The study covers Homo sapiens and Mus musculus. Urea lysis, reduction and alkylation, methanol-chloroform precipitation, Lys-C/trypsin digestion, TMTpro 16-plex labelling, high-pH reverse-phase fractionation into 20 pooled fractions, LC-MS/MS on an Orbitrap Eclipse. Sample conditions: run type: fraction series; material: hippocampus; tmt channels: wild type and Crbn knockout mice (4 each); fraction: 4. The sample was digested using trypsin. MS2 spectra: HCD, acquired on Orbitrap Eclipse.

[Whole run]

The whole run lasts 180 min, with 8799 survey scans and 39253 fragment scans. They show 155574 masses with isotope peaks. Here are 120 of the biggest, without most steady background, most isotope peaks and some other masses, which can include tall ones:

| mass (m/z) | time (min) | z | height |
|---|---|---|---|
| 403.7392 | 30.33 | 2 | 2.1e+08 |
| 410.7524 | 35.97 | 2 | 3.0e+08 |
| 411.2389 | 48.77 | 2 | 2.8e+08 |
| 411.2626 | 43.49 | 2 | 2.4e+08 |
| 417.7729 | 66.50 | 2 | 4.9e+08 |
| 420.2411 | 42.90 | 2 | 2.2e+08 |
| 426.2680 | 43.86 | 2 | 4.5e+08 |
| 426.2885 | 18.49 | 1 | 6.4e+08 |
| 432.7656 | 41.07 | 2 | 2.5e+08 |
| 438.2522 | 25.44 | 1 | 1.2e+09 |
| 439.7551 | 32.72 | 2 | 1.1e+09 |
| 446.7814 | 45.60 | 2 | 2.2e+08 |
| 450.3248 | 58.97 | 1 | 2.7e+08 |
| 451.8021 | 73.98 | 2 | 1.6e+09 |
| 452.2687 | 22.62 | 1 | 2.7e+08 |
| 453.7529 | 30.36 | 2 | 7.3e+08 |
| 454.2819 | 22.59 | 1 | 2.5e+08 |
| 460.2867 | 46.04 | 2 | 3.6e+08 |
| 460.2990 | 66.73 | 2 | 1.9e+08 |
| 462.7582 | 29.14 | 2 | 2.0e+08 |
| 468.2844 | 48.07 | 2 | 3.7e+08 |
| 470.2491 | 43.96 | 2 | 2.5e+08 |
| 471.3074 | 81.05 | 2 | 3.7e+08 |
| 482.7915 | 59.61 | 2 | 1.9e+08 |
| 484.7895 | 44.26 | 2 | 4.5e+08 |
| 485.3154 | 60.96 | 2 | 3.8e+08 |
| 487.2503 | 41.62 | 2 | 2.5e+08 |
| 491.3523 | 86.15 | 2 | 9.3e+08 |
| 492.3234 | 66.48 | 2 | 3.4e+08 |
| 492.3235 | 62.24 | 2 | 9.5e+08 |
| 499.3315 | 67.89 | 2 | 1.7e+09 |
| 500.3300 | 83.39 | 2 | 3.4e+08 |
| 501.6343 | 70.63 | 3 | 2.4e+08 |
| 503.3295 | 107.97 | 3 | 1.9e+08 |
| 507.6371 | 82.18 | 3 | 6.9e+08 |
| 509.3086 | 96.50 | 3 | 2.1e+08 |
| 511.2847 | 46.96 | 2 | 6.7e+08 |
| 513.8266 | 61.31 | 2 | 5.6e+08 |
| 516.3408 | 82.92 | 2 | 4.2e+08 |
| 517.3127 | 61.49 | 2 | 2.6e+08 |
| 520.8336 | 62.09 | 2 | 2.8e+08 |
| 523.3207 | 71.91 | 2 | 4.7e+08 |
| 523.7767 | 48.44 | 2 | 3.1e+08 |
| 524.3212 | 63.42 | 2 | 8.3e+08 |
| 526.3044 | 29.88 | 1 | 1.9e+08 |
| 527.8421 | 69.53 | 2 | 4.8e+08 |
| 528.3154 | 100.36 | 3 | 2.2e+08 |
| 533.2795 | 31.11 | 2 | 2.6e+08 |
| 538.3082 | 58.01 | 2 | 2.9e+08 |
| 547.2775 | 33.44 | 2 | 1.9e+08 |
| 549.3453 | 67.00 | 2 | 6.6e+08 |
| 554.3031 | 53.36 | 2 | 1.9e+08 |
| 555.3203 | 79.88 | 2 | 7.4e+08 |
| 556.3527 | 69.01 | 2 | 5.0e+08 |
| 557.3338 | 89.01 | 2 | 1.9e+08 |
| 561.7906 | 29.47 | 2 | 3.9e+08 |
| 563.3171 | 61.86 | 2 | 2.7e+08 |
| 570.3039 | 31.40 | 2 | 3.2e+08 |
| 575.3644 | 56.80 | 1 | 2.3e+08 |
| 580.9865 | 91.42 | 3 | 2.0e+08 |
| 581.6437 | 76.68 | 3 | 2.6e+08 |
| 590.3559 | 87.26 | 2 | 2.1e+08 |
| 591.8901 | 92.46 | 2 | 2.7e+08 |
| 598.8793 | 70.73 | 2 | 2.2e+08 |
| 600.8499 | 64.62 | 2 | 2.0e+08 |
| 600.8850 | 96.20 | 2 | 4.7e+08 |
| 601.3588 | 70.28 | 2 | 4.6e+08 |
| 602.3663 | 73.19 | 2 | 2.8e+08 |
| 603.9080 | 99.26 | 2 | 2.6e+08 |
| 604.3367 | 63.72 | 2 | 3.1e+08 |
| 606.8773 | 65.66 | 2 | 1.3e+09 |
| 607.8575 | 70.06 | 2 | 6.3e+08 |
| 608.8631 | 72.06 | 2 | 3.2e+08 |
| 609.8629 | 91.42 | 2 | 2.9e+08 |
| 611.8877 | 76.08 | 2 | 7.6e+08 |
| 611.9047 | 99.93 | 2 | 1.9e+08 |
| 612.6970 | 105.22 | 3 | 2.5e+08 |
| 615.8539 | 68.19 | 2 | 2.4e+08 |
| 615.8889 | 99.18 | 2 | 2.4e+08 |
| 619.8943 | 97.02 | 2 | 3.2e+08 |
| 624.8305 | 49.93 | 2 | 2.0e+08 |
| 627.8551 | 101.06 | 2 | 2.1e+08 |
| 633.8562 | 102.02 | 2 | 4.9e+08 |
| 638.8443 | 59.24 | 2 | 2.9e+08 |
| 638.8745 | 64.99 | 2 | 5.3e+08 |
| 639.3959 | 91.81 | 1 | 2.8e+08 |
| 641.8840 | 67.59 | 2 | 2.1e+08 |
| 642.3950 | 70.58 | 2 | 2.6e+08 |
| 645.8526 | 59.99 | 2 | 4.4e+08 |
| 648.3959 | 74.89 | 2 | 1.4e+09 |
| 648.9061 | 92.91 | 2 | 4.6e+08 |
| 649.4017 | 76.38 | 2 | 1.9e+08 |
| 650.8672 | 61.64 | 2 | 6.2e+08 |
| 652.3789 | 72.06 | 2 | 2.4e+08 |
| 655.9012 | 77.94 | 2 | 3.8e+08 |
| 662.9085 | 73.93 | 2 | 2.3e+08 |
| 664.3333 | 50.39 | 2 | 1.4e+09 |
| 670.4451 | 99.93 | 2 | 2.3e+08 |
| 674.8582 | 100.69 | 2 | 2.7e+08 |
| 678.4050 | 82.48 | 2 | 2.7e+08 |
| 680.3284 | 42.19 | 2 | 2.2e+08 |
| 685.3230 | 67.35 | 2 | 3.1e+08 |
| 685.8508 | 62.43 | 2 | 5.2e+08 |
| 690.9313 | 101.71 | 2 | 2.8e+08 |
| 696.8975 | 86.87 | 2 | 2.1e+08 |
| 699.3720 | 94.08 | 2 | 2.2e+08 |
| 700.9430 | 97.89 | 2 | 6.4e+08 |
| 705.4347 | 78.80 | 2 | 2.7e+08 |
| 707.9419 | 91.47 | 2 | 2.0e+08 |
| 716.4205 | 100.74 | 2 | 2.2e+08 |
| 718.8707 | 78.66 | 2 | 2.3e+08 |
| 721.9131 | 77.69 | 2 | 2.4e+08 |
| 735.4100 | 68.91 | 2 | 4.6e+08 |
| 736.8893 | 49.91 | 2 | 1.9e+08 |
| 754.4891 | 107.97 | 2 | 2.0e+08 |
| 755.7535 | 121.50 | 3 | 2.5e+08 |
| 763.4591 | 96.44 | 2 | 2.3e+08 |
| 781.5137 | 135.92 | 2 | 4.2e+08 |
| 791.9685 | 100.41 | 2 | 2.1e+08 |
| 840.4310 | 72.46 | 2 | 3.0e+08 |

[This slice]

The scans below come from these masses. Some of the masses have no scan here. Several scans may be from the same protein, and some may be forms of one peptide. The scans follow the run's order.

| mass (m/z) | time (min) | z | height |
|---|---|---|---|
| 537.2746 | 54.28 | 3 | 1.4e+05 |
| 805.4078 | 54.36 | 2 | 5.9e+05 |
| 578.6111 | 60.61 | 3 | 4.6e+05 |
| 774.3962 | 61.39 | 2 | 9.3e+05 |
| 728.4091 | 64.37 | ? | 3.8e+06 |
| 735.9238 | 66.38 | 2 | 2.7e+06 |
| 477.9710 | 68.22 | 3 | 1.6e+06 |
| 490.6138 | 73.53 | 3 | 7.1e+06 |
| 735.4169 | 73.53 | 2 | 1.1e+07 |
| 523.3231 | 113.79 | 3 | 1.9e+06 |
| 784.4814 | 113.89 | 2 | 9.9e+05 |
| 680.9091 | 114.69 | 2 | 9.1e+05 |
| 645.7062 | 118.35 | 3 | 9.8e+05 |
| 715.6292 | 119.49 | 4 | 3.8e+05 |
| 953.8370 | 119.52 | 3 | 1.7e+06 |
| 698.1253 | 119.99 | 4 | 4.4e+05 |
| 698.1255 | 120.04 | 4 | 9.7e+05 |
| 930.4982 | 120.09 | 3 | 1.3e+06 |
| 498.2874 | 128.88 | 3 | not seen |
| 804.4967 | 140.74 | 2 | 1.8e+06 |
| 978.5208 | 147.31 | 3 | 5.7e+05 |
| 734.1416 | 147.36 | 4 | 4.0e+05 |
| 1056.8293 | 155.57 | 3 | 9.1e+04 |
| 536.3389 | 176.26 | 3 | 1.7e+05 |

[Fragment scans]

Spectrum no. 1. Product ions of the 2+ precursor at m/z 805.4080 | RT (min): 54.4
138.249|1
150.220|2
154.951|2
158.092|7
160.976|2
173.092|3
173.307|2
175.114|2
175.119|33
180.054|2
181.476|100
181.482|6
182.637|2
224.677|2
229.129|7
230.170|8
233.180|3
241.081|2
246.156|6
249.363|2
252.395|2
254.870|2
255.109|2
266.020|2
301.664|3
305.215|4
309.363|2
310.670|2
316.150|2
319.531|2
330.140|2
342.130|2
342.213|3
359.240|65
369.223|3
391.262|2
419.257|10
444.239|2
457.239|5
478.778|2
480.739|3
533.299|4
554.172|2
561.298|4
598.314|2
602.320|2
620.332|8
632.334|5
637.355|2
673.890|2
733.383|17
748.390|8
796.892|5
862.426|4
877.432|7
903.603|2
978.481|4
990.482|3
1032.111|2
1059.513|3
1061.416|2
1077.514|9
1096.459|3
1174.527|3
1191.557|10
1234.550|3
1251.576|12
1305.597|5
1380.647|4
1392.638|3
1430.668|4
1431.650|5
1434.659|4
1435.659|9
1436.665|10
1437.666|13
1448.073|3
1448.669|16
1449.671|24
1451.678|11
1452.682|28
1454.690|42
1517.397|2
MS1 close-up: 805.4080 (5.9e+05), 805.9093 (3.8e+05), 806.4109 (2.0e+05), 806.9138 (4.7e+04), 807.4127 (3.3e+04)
Annotated peaks: 175.12: y1 +R, 246.16: y2 +A, 359.24: y3 +I, 561.30: y5 +SD, 632.33: y6 +A, 733.38: y7 +T, 862.43: y8 +E, 990.48: y9 +Q, 1077.51: y10 +S, 1191.56: y11 +N, 419.26: b1 +(+304.21)-N, 533.30: b2 +N, 620.33: b3 +S, 748.39: b4 +Q, 877.43: b5 +E, 978.48: b6 +T, 1251.58: b9 +ASD, 158.09: y1-NH3, 229.13: y2-NH3, 342.21: y3-NH3, 457.24: y4-NH3, 1059.51: y10-H2O, 1174.53: y11-NH3, 602.32: b3-H2O, 1234.55: b9-NH3, 391.26: a1, 796.89: precursor-NH3++, 316.15: int(SDI), 330.14: int(NSQ), 305.22: whole tag
ID: (+304.21)-NNSQETASDIAR
Conf.: near certain, 99%
Competing matches: none in contention
Source protein: Ankyrin repeat domain-containing protein 49 (Ankrd49, Q8VE42)

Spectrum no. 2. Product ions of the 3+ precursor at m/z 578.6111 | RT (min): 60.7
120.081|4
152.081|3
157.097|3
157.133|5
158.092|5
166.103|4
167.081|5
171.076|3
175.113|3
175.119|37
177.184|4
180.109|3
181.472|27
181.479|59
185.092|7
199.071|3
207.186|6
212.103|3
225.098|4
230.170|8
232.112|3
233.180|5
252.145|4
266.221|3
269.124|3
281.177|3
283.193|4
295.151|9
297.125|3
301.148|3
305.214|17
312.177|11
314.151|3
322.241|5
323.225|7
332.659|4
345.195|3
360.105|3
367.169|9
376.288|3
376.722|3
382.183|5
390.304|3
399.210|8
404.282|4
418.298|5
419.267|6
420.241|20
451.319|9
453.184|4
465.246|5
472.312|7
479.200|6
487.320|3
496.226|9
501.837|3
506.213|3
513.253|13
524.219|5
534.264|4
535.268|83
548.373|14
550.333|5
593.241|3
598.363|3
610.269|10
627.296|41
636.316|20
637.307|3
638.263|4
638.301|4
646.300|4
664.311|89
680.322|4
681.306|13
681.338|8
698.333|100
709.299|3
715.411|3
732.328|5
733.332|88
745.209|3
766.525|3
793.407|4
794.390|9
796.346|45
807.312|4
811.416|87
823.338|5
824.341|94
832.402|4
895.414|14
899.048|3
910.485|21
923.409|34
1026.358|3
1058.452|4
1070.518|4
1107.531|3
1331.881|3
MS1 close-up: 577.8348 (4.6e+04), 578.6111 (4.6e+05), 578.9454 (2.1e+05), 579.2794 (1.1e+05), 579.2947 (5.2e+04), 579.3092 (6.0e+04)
Annotated peaks: 175.12: y1 +R, 312.18: y2 +H, 399.21: y3 +S, 513.25: y4 +N, 627.30: y5 +N, 314.15: y5++, 698.33: y6 +A, 811.42: y7 +L, 910.49: y8 +V, 1070.52: y9 +C(+57.02), 420.24: b1 +(+304.21)-D, 535.27: b2 +D, 664.31: b3 +E, 824.34: b4 +C(+57.02), 923.41: b5 +V, 1107.53: b7 +LA, 158.09: y1-NH3, 295.15: y2-NH3, 382.18: y3-NH3, 496.23: y4-NH3, 610.27: y5-NH3, 680.32: y6-H2O, 681.31: y6-NH3, 793.41: y7-H2O, 794.39: y7-NH3, 646.30: b3-H2O, 636.32: a3, 796.35: a4, 895.41: a5, 225.10: int(SH), 453.18: int(NNSH), 305.21: whole tag
ID: (+304.21)-DDEC(+57.02)VLANNSHR
Conf.: near certain, 99%
Competing matches: none in contention
Source protein: Dystonin (Dst, Q91ZU6)

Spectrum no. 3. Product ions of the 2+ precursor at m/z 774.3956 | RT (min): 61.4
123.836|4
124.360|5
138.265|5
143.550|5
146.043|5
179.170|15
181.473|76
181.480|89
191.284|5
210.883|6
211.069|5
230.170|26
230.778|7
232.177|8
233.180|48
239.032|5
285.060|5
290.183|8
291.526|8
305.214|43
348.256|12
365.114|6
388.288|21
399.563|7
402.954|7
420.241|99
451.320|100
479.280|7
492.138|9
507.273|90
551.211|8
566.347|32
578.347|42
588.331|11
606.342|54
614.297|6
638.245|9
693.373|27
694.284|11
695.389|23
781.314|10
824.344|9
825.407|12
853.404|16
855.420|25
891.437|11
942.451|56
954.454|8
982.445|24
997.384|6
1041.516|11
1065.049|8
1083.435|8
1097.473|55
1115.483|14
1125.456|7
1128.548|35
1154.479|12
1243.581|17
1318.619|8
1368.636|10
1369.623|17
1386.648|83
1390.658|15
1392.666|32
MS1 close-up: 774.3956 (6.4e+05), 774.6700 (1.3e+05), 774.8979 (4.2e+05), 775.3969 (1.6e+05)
Annotated peaks: 451.32: y1 +K(+304.21), 566.35: y2 +D, 695.39: y3 +E, 855.42: y4 +C(+57.02), 942.45: y5 +S, 1041.52: y6 +V, 1128.55: y7 +S, 420.24: b1 +(+304.21)-D, 507.27: b2 +S, 606.34: b3 +V, 693.37: b4 +S, 853.40: b5 +C(+57.02), 982.45: b6 +E, 1097.47: b7 +D, 588.33: b3-H2O, 479.28: a2, 578.35: a3, 825.41: a5, 954.45: a6, 492.14: int(SC(+57.02)ED), 305.21: whole tag
ID: (+304.21)-DSVSC(+57.02)EDK(+304.21)
Conf.: near certain, 99%
Competing matches: none in contention
Source protein: Dystonin (Dst, Q91ZU6)

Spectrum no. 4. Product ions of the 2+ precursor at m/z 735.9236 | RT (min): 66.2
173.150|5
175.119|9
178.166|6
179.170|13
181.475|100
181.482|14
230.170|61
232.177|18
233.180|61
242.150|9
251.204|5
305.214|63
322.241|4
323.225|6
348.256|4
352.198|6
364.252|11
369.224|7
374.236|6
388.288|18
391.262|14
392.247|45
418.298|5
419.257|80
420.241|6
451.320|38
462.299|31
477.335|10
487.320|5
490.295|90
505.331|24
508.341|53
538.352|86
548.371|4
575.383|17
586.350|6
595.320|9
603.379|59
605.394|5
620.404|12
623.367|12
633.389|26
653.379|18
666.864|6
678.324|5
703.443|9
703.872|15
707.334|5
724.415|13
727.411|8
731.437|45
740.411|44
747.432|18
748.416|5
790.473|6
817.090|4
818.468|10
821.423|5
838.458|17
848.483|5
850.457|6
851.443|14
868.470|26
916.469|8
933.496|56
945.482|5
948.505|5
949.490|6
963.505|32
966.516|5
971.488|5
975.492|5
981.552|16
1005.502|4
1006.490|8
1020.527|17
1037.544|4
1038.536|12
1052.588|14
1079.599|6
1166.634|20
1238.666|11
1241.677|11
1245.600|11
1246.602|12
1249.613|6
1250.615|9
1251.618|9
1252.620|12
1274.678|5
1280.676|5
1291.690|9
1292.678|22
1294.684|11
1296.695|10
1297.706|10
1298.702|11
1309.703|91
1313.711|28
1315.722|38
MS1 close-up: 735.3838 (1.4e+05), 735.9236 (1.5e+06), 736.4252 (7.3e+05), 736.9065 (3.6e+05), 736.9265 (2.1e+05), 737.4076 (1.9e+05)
Annotated peaks: 451.32: y1 +K(+304.21), 538.35: y2 +S, 653.38: y3 +D, 740.41: y4 +S, 868.47: y5 +Q, 981.55: y6 +L, 1052.59: y7 +A, 419.26: b1 +(+304.21)-N, 490.30: b2 +A, 603.38: b3 +L, 731.44: b4 +Q, 818.47: b5 +S, 933.50: b6 +D, 1020.53: b7 +S, 850.46: y5-H2O, 851.44: y5-NH3, 586.35: b3-NH3, 916.47: b6-NH3, 391.26: a1, 462.30: a2, 575.38: a3, 703.44: a4, 790.47: a5, 727.41: precursor-NH3++, 305.21: whole tag
ID: (+304.21)-NALQSDSK(+304.21)
Conf.: near certain, 99%
Competing matches: none in contention
Source protein: Dystonin (Dst, Q91ZU6)

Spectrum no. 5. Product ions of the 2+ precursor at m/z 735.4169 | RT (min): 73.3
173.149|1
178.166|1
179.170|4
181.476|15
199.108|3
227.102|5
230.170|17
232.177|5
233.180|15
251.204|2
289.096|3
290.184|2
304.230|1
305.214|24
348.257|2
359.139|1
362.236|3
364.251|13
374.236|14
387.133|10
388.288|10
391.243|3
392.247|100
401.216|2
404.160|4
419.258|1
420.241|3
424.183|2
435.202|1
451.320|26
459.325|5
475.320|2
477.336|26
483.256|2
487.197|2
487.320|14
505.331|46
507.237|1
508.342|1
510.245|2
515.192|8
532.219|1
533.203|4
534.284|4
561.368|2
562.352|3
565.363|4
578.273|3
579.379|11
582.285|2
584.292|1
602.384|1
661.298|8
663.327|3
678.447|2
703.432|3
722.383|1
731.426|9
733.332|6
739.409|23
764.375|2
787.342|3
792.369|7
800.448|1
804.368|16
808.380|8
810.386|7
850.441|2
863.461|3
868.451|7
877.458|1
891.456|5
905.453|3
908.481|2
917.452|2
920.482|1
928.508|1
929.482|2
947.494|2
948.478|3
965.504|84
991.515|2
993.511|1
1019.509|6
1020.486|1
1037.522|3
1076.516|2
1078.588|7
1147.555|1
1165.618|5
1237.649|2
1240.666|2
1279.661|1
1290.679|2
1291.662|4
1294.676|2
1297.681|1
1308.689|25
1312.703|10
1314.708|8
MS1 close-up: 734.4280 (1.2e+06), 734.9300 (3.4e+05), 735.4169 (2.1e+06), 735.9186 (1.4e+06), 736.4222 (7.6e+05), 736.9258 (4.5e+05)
Annotated peaks: 451.32: y1 +K(+304.21), 579.38: y2 +Q, 739.41: y3 +C(+57.02), 868.45: y4 +E, 965.50: y5 +P, 483.26: y5++, 1078.59: y6 +I, 392.25: b1 +(+304.21)-S, 505.33: b2 +I, 602.38: b3 +P, 731.43: b4 +E, 891.46: b5 +C(+57.02), 1019.51: b6 +Q, 561.37: y2-H2O, 562.35: y2-NH3, 722.38: y3-NH3, 850.44: y4-H2O, 947.49: y5-H2O, 948.48: y5-NH3, 487.32: b2-H2O, 364.25: a1, 477.34: a2, 703.43: a4, 863.46: a5, 991.52: a6, 199.11: int(PE-CO), 227.10: int(PE), 289.10: int(C(+57.02)Q), 387.13: int(PEC(+57.02)), 515.19: int(PEC(+57.02)Q), 305.21: whole tag
ID: (+304.21)-SIPEC(+57.02)QK(+304.21)
Conf.: near certain, 99%
Competing matches: none in contention
Source protein: Citrate synthase, mitochondrial (Cs, Q9CZU6)

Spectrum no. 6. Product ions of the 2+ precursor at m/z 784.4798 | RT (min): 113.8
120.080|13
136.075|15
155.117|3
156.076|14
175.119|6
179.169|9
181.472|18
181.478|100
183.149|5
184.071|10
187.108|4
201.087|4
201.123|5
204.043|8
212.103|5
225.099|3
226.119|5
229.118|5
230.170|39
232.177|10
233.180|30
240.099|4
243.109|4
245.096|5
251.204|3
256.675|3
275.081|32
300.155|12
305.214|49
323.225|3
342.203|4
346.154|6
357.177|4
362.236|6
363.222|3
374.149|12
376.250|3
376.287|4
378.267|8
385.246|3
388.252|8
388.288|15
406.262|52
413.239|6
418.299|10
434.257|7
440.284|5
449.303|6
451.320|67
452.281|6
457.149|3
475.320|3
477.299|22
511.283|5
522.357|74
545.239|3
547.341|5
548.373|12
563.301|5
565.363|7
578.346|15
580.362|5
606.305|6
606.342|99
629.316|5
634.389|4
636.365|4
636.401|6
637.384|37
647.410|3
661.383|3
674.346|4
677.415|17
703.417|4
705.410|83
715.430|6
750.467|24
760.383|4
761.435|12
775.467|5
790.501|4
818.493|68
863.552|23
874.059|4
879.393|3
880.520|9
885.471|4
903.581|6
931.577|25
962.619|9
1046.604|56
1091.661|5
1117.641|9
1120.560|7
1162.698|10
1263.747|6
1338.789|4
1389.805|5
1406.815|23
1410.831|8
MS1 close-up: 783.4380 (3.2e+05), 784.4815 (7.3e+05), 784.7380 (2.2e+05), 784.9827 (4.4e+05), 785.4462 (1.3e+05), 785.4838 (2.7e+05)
Annotated peaks: 451.32: y1 +K(+304.21), 522.36: y2 +A, 637.38: y3 +D, 750.47: y4 +L, 863.55: y5 +L, 962.62: y6 +V, 1091.66: y7 +E, 1162.70: y8 +A, 406.26: b1 +(+304.21)-T, 477.30: b2 +A, 606.34: b3 +E, 705.41: b4 +V, 818.49: b5 +L, 931.58: b6 +L, 1046.60: b7 +D, 1117.64: b8 +A, 378.27: a1, 449.30: a2, 578.35: a3, 677.42: a4, 790.50: a5, 903.58: a6, 201.09: int(AE), 201.12: int(EV-CO), 229.12: int(EV), 300.16: int(AEV), 342.20: int(EVL), 413.24: int(AEVL), 305.21: whole tag
ID: (+304.21)-TAEVLLDAK(+304.21)
Conf.: near certain, 99%
Competing matches: none in contention
Source protein: Dystonin (Dst, Q91ZU6)

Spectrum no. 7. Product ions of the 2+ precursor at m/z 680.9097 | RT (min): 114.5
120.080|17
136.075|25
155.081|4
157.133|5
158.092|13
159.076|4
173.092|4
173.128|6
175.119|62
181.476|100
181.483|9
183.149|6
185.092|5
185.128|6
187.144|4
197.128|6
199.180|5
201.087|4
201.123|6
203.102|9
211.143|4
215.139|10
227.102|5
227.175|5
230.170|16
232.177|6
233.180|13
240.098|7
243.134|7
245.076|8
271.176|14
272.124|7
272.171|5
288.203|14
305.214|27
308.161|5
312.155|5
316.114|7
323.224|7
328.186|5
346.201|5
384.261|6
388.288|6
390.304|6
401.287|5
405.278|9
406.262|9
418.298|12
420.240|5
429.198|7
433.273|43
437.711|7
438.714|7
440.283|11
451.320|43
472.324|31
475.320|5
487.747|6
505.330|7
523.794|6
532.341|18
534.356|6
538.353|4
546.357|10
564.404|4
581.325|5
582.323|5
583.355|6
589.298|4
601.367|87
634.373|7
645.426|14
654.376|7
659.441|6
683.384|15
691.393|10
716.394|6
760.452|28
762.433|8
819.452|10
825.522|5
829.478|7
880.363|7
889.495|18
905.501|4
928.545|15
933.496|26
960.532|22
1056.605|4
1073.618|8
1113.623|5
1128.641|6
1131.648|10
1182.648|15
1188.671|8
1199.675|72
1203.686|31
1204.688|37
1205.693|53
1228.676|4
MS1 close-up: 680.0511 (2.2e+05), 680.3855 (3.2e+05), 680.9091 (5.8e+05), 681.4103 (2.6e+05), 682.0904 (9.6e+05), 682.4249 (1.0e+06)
Annotated peaks: 175.12: y1 +R, 288.20: y2 +L, 401.29: y3 +L, 472.32: y4 +A, 601.37: y5 +E, 716.39: y6 +D, 829.48: y7 +L, 928.55: y8 +V, 433.27: b1 +(+304.21)-Q, 532.34: b2 +V, 645.43: b3 +L, 760.45: b4 +D, 889.50: b5 +E, 960.53: b6 +A, 1073.62: b7 +L, 158.09: y1-NH3, 271.18: y2-NH3, 384.26: y3-NH3, 583.36: y5-H2O, 405.28: a1, 316.11: int(DEA), 328.19: int(VLD), 429.20: int(LDEA), 305.21: whole tag
ID: (+304.21)-QVLDEALLR
Conf.: near certain, 99%
Competing matches: none in contention
Source protein: Mitochondrial mRNA pseudouridine synthase Rpusd3 (Rpusd3, Q14AI6)

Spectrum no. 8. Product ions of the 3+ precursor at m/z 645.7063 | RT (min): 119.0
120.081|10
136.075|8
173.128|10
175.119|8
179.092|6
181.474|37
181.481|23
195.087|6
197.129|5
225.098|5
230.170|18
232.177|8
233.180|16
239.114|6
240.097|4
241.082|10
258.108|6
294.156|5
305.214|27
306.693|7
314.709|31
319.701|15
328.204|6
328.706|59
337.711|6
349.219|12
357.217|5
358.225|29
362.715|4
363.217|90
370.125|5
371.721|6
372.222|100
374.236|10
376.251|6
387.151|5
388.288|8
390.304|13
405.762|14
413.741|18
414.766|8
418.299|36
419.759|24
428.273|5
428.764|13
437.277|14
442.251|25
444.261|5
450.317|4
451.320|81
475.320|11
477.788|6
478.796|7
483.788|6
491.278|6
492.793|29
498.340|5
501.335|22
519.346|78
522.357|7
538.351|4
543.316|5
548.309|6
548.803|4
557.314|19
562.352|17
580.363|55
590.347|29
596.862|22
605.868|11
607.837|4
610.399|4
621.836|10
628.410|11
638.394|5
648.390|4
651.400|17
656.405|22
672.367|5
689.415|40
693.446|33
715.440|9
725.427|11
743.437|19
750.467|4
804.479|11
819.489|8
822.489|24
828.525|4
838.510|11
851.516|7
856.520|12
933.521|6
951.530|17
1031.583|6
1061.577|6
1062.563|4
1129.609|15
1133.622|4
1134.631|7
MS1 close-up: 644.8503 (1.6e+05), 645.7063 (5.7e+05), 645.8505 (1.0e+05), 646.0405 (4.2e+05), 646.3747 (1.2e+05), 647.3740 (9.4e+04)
Annotated peaks: 451.32: y1 +K(+304.21), 580.36: y2 +E, 693.45: y3 +L, 822.49: y4 +E, 951.53: y5 +E, 418.30: b1 +(+304.21)-L, 519.35: b2 +T, 656.41: b3 +H, 328.71: b3++, 743.44: b4 +S, 372.22: b4++, 856.52: b5 +L, 428.76: b5++, 492.79: b6++ +Q, 557.31: b7++ +E, 621.84: b8++ +E, 562.35: y2-H2O, 804.48: y4-H2O, 933.52: y5-H2O, 1061.58: y6-H2O, 1062.56: y6-NH3, 501.34: b2-H2O, 638.39: b3-H2O, 319.70: b3-H2O++, 725.43: b4-H2O, 363.22: b4-H2O++, 838.51: b5-H2O, 419.76: b5-H2O++, 483.79: b6-H2O++, 548.31: b7-H2O++, 548.80: b7-NH3++, 390.30: a1, 628.41: a3, 715.44: a4, 828.53: a5, 225.10: int(HS), 239.11: int(TH), 240.10: int(QE-H2O), 258.11: int(QE), 387.15: int(QEE), 305.21: whole tag
ID: (+304.21)-LTHSLQEELEK(+304.21)
Conf.: near certain, 99%
Competing matches: none in contention
Source protein: Dystonin (Dst, Q91ZU6)

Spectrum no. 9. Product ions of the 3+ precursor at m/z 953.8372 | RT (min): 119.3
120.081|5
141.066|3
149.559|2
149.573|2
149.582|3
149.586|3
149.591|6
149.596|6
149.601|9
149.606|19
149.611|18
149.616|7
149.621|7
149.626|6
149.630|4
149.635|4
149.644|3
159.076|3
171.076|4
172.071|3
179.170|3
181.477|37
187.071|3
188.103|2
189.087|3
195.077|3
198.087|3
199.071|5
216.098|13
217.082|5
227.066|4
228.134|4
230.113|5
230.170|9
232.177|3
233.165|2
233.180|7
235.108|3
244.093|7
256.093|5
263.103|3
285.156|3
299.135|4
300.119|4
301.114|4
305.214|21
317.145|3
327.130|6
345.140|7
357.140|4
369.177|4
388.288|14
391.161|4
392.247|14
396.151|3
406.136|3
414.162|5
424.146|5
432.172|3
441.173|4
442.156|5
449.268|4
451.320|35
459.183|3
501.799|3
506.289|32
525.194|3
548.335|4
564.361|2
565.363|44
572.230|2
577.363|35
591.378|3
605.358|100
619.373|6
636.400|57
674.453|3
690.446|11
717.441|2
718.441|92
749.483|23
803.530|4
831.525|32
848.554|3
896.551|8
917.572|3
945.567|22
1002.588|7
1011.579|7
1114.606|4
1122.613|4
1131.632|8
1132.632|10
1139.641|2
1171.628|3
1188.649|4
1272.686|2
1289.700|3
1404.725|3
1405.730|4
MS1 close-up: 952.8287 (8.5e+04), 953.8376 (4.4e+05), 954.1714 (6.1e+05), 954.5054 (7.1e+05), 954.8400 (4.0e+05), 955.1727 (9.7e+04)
Annotated peaks: 451.32: y1 +K(+304.21), 565.36: y2 +N, 636.40: y3 +A, 749.48: y4 +L, 896.55: y5 +F, 1011.58: y6 +D, 1139.64: y7 +Q, 392.25: b1 +(+304.21)-S, 449.27: b2 +G, 506.29: b3 +G, 605.36: b4 +V, 718.44: b5 +I, 831.53: b6 +L, 945.57: b7 +N, 1002.59: b8 +G, 1131.63: b9 +E, 1188.65: b10 +G, 1289.70: b11 +T, 1404.73: b12 +D, 548.34: y2-NH3, 619.37: y3-NH3, 1122.61: y7-NH3, 1114.61: b9-NH3, 1171.63: b10-NH3, 1272.69: b11-NH3, 577.36: a4, 690.45: a5, 803.53: a6, 917.57: a7, 141.07: int(GT-H2O), 159.08: int(GT), 172.07: int(NG), 187.07: int(GE), 188.10: int(TN-CO), 189.09: int(TD-CO), 198.09: int(TN-H2O), 199.07: int(TD-H2O), 216.10: int(TN), 217.08: int(TD), 228.13: int(LN), 230.11: int(TQ), 235.11: int(DF-CO), 244.09: int(QD), 263.10: int(DF), 285.16: int(LNG), 299.14: int(TNT-H2O), 301.11: int(NGE), 317.15: int(TNT), 327.13: int(TQD-H2O), 345.14: int(TQD), 391.16: int(QDF), 432.17: int(TDTN), 459.18: int(NTQD), 120.08: imm(F), 305.21: whole tag, 1132.63: b9 isotope, 1405.73: b12 isotope
ID: (+304.21)-SGGVILNGEGTDTNTQDFLANK(+304.21)
Conf.: near certain, 99%
Competing matches: none in contention
Source protein: Dystonin (Dst, Q91ZU6)

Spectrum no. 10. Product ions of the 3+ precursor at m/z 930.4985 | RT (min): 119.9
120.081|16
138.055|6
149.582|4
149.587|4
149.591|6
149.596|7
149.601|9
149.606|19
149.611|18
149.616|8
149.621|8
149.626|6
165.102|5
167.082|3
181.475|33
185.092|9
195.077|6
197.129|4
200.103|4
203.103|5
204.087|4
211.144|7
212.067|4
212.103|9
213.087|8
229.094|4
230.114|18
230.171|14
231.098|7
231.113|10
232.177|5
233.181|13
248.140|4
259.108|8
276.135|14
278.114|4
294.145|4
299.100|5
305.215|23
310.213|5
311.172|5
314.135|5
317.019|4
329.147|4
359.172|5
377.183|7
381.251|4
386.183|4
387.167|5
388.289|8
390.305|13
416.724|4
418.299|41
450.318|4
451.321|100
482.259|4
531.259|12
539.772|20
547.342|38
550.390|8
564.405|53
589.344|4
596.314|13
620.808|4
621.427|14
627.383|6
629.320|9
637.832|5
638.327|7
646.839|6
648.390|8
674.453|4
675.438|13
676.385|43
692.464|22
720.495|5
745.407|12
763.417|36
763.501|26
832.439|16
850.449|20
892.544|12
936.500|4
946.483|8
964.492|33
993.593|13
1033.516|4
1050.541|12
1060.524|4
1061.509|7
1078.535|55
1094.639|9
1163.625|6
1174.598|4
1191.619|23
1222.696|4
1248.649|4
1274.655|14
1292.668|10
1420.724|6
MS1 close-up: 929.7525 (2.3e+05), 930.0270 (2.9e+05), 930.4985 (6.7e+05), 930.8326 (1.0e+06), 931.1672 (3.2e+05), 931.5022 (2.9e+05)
Annotated peaks: 451.32: y1 +K(+304.21), 564.41: y2 +L, 692.46: y3 +Q, 763.50: y4 +A, 892.54: y5 +E, 993.59: y6 +T, 1094.64: y7 +T, 1222.70: y8 +Q, 418.30: b1 +(+304.21)-L, 547.34: b2 +E, 676.39: b3 +E, 763.42: b4 +S, 850.45: b5 +S, 964.49: b6 +N, 1078.54: b7 +N, 1191.62: b8 +L, 1292.67: b9 +T, 1420.72: b10 +Q, 674.45: y3-H2O, 675.44: y3-NH3, 745.41: b4-H2O, 832.44: b5-H2O, 946.48: b6-H2O, 1060.52: b7-H2O, 1061.51: b7-NH3, 1174.60: b8-NH3, 1274.66: b9-H2O, 390.31: a1, 648.39: a3, 936.50: a6, 1050.54: a7, 1163.63: a8, 185.09: int(TT-H2O), 200.10: int(AQ), 203.10: int(TT), 212.10: int(TQ-H2O), 213.09: int(TE-H2O), 229.09: int(NN), 230.11: int(TQ), 231.10: int(TE), 248.14: int(QF-CO), 276.14: int(QF), 329.15: int(EAQ), 359.17: int(TQF-H2O), 377.18: int(TQF), 120.08: imm(F), 305.22: whole tag
ID: (+304.21)-LEESSNNLTQFQTTEAQLK(+304.21)
Conf.: near certain, 99%
Competing matches: none in contention
Source protein: Dystonin (Dst, Q91ZU6)

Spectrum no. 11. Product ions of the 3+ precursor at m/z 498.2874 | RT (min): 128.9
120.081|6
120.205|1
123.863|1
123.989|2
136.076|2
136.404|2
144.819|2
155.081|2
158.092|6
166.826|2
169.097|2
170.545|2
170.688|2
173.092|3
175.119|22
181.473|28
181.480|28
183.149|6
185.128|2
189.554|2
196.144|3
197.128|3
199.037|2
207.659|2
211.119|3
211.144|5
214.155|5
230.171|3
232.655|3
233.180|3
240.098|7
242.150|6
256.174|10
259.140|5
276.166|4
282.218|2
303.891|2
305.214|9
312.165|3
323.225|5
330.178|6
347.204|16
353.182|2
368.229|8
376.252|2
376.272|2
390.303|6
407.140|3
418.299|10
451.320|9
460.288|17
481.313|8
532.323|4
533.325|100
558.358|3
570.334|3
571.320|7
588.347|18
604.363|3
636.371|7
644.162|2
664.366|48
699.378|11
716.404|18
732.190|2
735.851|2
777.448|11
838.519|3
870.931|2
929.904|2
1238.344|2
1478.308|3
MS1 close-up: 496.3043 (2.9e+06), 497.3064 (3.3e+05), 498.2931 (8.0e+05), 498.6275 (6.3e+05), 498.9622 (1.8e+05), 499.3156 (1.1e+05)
Annotated peaks: 175.12: y1 +R, 276.17: y2 +T, 347.20: y3 +A, 460.29: y4 +I, 588.35: y5 +Q, 716.40: y6 +Q, 418.30: b1 +(+304.21)-L, 533.33: b2 +D, 664.37: b3 +M, 777.45: b4 +L, 158.09: y1-NH3, 259.14: y2-NH3, 330.18: y3-NH3, 570.33: y5-H2O, 571.32: y5-NH3, 699.38: y6-NH3, 390.30: a1, 636.37: a3, 155.08: int(AT-H2O), 173.09: int(AT), 185.13: int(IA), 214.16: int(LQ-CO), 242.15: int(LQ), 305.21: whole tag
ID: (+304.21)-LDMLQQIATR
Conf.: near certain, 99%
Competing matches: none in contention
Source protein: Dystonin (Dst, Q91ZU6)

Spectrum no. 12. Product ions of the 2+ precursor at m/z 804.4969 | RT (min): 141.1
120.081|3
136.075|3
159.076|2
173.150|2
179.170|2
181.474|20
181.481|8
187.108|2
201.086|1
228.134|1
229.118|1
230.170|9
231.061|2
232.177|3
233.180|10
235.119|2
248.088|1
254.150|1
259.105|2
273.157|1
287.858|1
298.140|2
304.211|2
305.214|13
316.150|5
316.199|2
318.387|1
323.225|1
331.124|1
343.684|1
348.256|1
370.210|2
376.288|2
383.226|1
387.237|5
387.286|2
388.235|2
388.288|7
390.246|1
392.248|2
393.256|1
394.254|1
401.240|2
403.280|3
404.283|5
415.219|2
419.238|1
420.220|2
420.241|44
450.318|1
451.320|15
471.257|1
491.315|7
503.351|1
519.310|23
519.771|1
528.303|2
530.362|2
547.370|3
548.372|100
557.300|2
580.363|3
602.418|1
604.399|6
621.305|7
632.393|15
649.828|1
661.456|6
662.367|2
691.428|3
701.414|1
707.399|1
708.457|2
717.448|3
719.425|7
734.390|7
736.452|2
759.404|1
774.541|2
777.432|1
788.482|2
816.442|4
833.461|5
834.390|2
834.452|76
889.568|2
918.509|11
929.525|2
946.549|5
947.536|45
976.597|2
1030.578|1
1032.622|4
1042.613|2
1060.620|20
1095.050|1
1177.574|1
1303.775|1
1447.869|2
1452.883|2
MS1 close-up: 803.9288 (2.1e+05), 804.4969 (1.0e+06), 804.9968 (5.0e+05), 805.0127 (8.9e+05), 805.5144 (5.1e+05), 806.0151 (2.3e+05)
Annotated peaks: 451.32: y1 +K(+304.21), 548.37: y2 +P, 661.46: y3 +I, 774.54: y4 +L, 889.57: y5 +N(+0.98), 976.60: y6 +S, 420.24: b1 +(+304.21)-D, 519.31: b2 +V, 632.39: b3 +L, 719.43: b4 +S, 834.45: b5 +N(+0.98), 947.54: b6 +L, 1060.62: b7 +I, 530.36: y2-H2O, 701.41: b4-H2O, 816.44: b5-H2O, 929.53: b6-H2O, 1042.61: b7-H2O, 392.25: a1, 491.32: a2, 604.40: a3, 691.43: a4, 1032.62: a7, 229.12: int(N(+0.98)L), 298.14: int(LSN(+0.98)-H2O), 316.15: int(LSN(+0.98)), 415.22: int(VLSN(+0.98)), 305.21: whole tag
ID: (+304.21)-DVLSN(+0.98)LIPK(+304.21)
Conf.: near certain, 99%
Competing matches: none in contention
Source protein: Citrate synthase, mitochondrial (Cs, Q9CZU6)

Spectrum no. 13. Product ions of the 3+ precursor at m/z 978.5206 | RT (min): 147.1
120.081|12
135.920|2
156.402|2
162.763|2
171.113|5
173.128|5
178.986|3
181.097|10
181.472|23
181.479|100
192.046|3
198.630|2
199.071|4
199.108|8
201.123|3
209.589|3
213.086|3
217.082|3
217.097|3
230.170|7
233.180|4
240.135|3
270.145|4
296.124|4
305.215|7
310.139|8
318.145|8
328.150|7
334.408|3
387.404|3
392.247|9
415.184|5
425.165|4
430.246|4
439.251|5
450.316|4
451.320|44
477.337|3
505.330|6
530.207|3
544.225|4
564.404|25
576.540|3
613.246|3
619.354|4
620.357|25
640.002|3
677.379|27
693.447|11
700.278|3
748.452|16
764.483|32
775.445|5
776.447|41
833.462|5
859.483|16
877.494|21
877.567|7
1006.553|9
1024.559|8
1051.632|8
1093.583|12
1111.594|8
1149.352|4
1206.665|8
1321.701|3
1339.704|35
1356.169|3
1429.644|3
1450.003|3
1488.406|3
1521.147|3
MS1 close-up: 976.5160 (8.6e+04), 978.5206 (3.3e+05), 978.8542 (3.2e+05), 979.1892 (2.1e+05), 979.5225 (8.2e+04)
Annotated peaks: 451.32: y1 +K(+304.21), 564.40: y2 +L, 693.45: y3 +E, 764.48: y4 +A, 877.57: y5 +I, 1051.63: y7 +SS, 392.25: b1 +(+304.21)-S, 505.33: b2 +L, 620.36: b3 +D, 677.38: b4 +G, 776.45: b5 +V, 877.49: b6 +T, 1024.56: b7 +F, 1111.59: b8 +S, 1339.70: b10 +LD, 859.48: b6-H2O, 1006.55: b7-H2O, 1093.58: b8-H2O, 1206.67: b9-H2O, 1321.70: b10-H2O, 477.34: a2, 748.45: a5, 171.11: int(PT-CO), 173.13: int(VT-CO), 181.10: int(PT-H2O), 199.07: int(ES-H2O), 199.11: int(PT), 201.12: int(VT), 213.09: int(DP), 217.08: int(ES), 310.14: int(PTE-H2O), 328.15: int(PTE), 415.18: int(PTES), 544.23: int(PTESE), 120.08: imm(F), 305.22: whole tag
ID: (+304.21)-SLDGVTFSLDPTESESSIAELK(+304.21)
Conf.: near certain, 99%
Competing matches: none in contention
Source protein: Dystonin (Dst, Q91ZU6)

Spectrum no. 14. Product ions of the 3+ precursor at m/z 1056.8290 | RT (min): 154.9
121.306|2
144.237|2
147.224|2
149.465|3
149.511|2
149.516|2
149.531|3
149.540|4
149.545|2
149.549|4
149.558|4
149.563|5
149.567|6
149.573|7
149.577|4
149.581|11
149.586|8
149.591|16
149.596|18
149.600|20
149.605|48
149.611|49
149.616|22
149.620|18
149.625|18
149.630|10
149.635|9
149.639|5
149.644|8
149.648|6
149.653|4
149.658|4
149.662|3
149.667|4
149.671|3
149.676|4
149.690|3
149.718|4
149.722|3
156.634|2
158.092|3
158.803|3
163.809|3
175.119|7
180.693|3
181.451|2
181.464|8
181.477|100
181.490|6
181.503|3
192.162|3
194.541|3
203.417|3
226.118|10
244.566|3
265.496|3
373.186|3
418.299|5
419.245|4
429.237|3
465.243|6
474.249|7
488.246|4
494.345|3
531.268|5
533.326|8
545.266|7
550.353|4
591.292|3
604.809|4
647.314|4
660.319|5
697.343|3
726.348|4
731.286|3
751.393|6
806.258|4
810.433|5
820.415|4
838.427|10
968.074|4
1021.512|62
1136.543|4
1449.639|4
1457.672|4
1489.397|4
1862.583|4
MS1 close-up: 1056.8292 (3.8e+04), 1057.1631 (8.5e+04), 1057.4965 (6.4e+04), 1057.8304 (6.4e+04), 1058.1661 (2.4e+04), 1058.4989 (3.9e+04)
Annotated peaks: 175.12: y1 +R, 419.25: y3 +LM, 1021.51: y8, 1136.54: y9 +D, 1457.67: y12 +GYT, 418.30: b1 +(+304.21)-L, 533.33: b2 +D, 751.39: b3 +W(+31.99), 838.43: b4 +S, 488.25: b5++ +H, 545.27: b6++ +N, 726.35: b9++ +FTN, 158.09: y1-NH3, 820.42: b4-H2O, 660.32: b8-H2O++, 810.43: a4, 373.19: int(PQF)
ID: (+304.21)-LDW(+31.99)SHNFTNM(+15.99)LGYTDPQFTELMR
Conf.: very likely, 90%
Competing matches: none in contention
Source protein: Citrate synthase, mitochondrial (Cs, Q9CZU6)

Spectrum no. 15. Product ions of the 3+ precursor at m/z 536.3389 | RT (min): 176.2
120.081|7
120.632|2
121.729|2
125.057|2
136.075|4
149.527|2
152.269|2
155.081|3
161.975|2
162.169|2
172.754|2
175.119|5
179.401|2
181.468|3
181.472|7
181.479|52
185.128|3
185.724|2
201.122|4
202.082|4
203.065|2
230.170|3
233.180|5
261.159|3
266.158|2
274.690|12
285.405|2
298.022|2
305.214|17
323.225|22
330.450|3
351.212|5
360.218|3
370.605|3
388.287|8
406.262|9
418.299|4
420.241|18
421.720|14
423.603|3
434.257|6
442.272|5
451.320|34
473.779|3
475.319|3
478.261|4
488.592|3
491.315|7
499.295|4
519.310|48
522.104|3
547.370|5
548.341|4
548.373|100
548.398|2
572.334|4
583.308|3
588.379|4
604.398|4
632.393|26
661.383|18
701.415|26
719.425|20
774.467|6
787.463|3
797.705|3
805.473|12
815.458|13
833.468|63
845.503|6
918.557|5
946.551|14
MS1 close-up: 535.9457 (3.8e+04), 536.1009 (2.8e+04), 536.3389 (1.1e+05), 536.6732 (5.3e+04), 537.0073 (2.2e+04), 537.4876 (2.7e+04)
Against scan 12, the neutral mass is about 0.98 Da lighter. Shared peaks include that scan's b1, b2, b3, b4, y1 and y2. Moved by the same mass: that scan's b5 to 833.47, b6 to 946.55.
Annotated peaks: 451.32: y1 +K(+304.21), 548.37: y2 +P, 274.69: y2++, 420.24: b1 +(+304.21)-D, 519.31: b2 +V, 632.39: b3 +L, 719.43: b4 +S, 833.47: b5 +N, 946.55: b6 +L, 701.42: b4-H2O, 815.46: b5-H2O, 491.32: a2, 604.40: a3, 805.47: a5, 918.56: a6, 201.12: int(LS), 202.08: int(SN), 305.21: whole tag
ID: (+304.21)-DVLSNLIPK(+304.21)
Conf.: near certain, 99%
Competing matches: none in contention
Source protein: Citrate synthase, mitochondrial (Cs, Q9CZU6)

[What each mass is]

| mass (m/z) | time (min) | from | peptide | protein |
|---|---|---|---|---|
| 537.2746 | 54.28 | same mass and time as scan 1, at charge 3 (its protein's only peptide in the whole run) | (+304.21)-NNSQETASDIAR | Ankrd49 (rests on one peptide) |
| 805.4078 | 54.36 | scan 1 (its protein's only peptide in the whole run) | (+304.21)-NNSQETASDIAR | Ankrd49 (rests on one peptide) |
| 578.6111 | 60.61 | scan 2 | (+304.21)-DDEC(+57.02)VLANNSHR | Dst |
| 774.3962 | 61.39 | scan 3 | (+304.21)-DSVSC(+57.02)EDK(+304.21) | Dst |
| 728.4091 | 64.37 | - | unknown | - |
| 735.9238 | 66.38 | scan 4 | (+304.21)-NALQSDSK(+304.21) | Dst |
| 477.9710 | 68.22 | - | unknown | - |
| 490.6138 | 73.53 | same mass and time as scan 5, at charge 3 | (+304.21)-SIPEC(+57.02)QK(+304.21) | Cs |
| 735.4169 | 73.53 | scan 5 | (+304.21)-SIPEC(+57.02)QK(+304.21) | Cs |
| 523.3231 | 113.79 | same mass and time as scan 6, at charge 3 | (+304.21)-TAEVLLDAK(+304.21) | Dst |
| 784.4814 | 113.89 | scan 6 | (+304.21)-TAEVLLDAK(+304.21) | Dst |
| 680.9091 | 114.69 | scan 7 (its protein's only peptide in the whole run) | (+304.21)-QVLDEALLR | Rpusd3 (rests on one peptide) |
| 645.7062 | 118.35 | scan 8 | (+304.21)-LTHSLQEELEK(+304.21) | Dst |
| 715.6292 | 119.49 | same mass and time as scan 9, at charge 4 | (+304.21)-SGGVILNGEGTDTNTQDFLANK(+304.21) | Dst |
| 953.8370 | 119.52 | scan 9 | (+304.21)-SGGVILNGEGTDTNTQDFLANK(+304.21) | Dst |
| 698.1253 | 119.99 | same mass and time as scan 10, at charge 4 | (+304.21)-LEESSNNLTQFQTTEAQLK(+304.21) | Dst |
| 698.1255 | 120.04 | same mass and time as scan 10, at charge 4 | (+304.21)-LEESSNNLTQFQTTEAQLK(+304.21) | Dst |
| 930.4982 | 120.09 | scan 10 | (+304.21)-LEESSNNLTQFQTTEAQLK(+304.21) | Dst |
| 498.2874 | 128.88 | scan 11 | (+304.21)-LDMLQQIATR | Dst |
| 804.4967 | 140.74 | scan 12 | (+304.21)-DVLSN(+0.98)LIPK(+304.21) | Cs |
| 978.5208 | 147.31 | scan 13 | (+304.21)-SLDGVTFSLDPTESESSIAELK(+304.21) | Dst |
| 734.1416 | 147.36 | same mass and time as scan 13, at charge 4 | (+304.21)-SLDGVTFSLDPTESESSIAELK(+304.21) | Dst |
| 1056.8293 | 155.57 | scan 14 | (+304.21)-LDW(+31.99)SHNFTNM(+15.99)LGYTDPQFTELMR | Cs |
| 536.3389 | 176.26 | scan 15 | (+304.21)-DVLSNLIPK(+304.21) | Cs |

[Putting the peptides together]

- Scans 2, 3, 4, 6, 8, 9, 10, 11 and 13: 9 peptides of Dystonin (Dst, Q91ZU6). These scans cover residues 383-392, 396-403, 409-416, 907-918, 3843-3853, 4040-4048, 4388-4409, 4551-4569 and 4908-4929 of its 7393 residues.
- Scans 5, 12, 14 and 15: 3 peptides of Citrate synthase, mitochondrial (Cs, Q9CZU6). These scans cover residues 35-43, 97-103 and 234-256 of its 464 residues.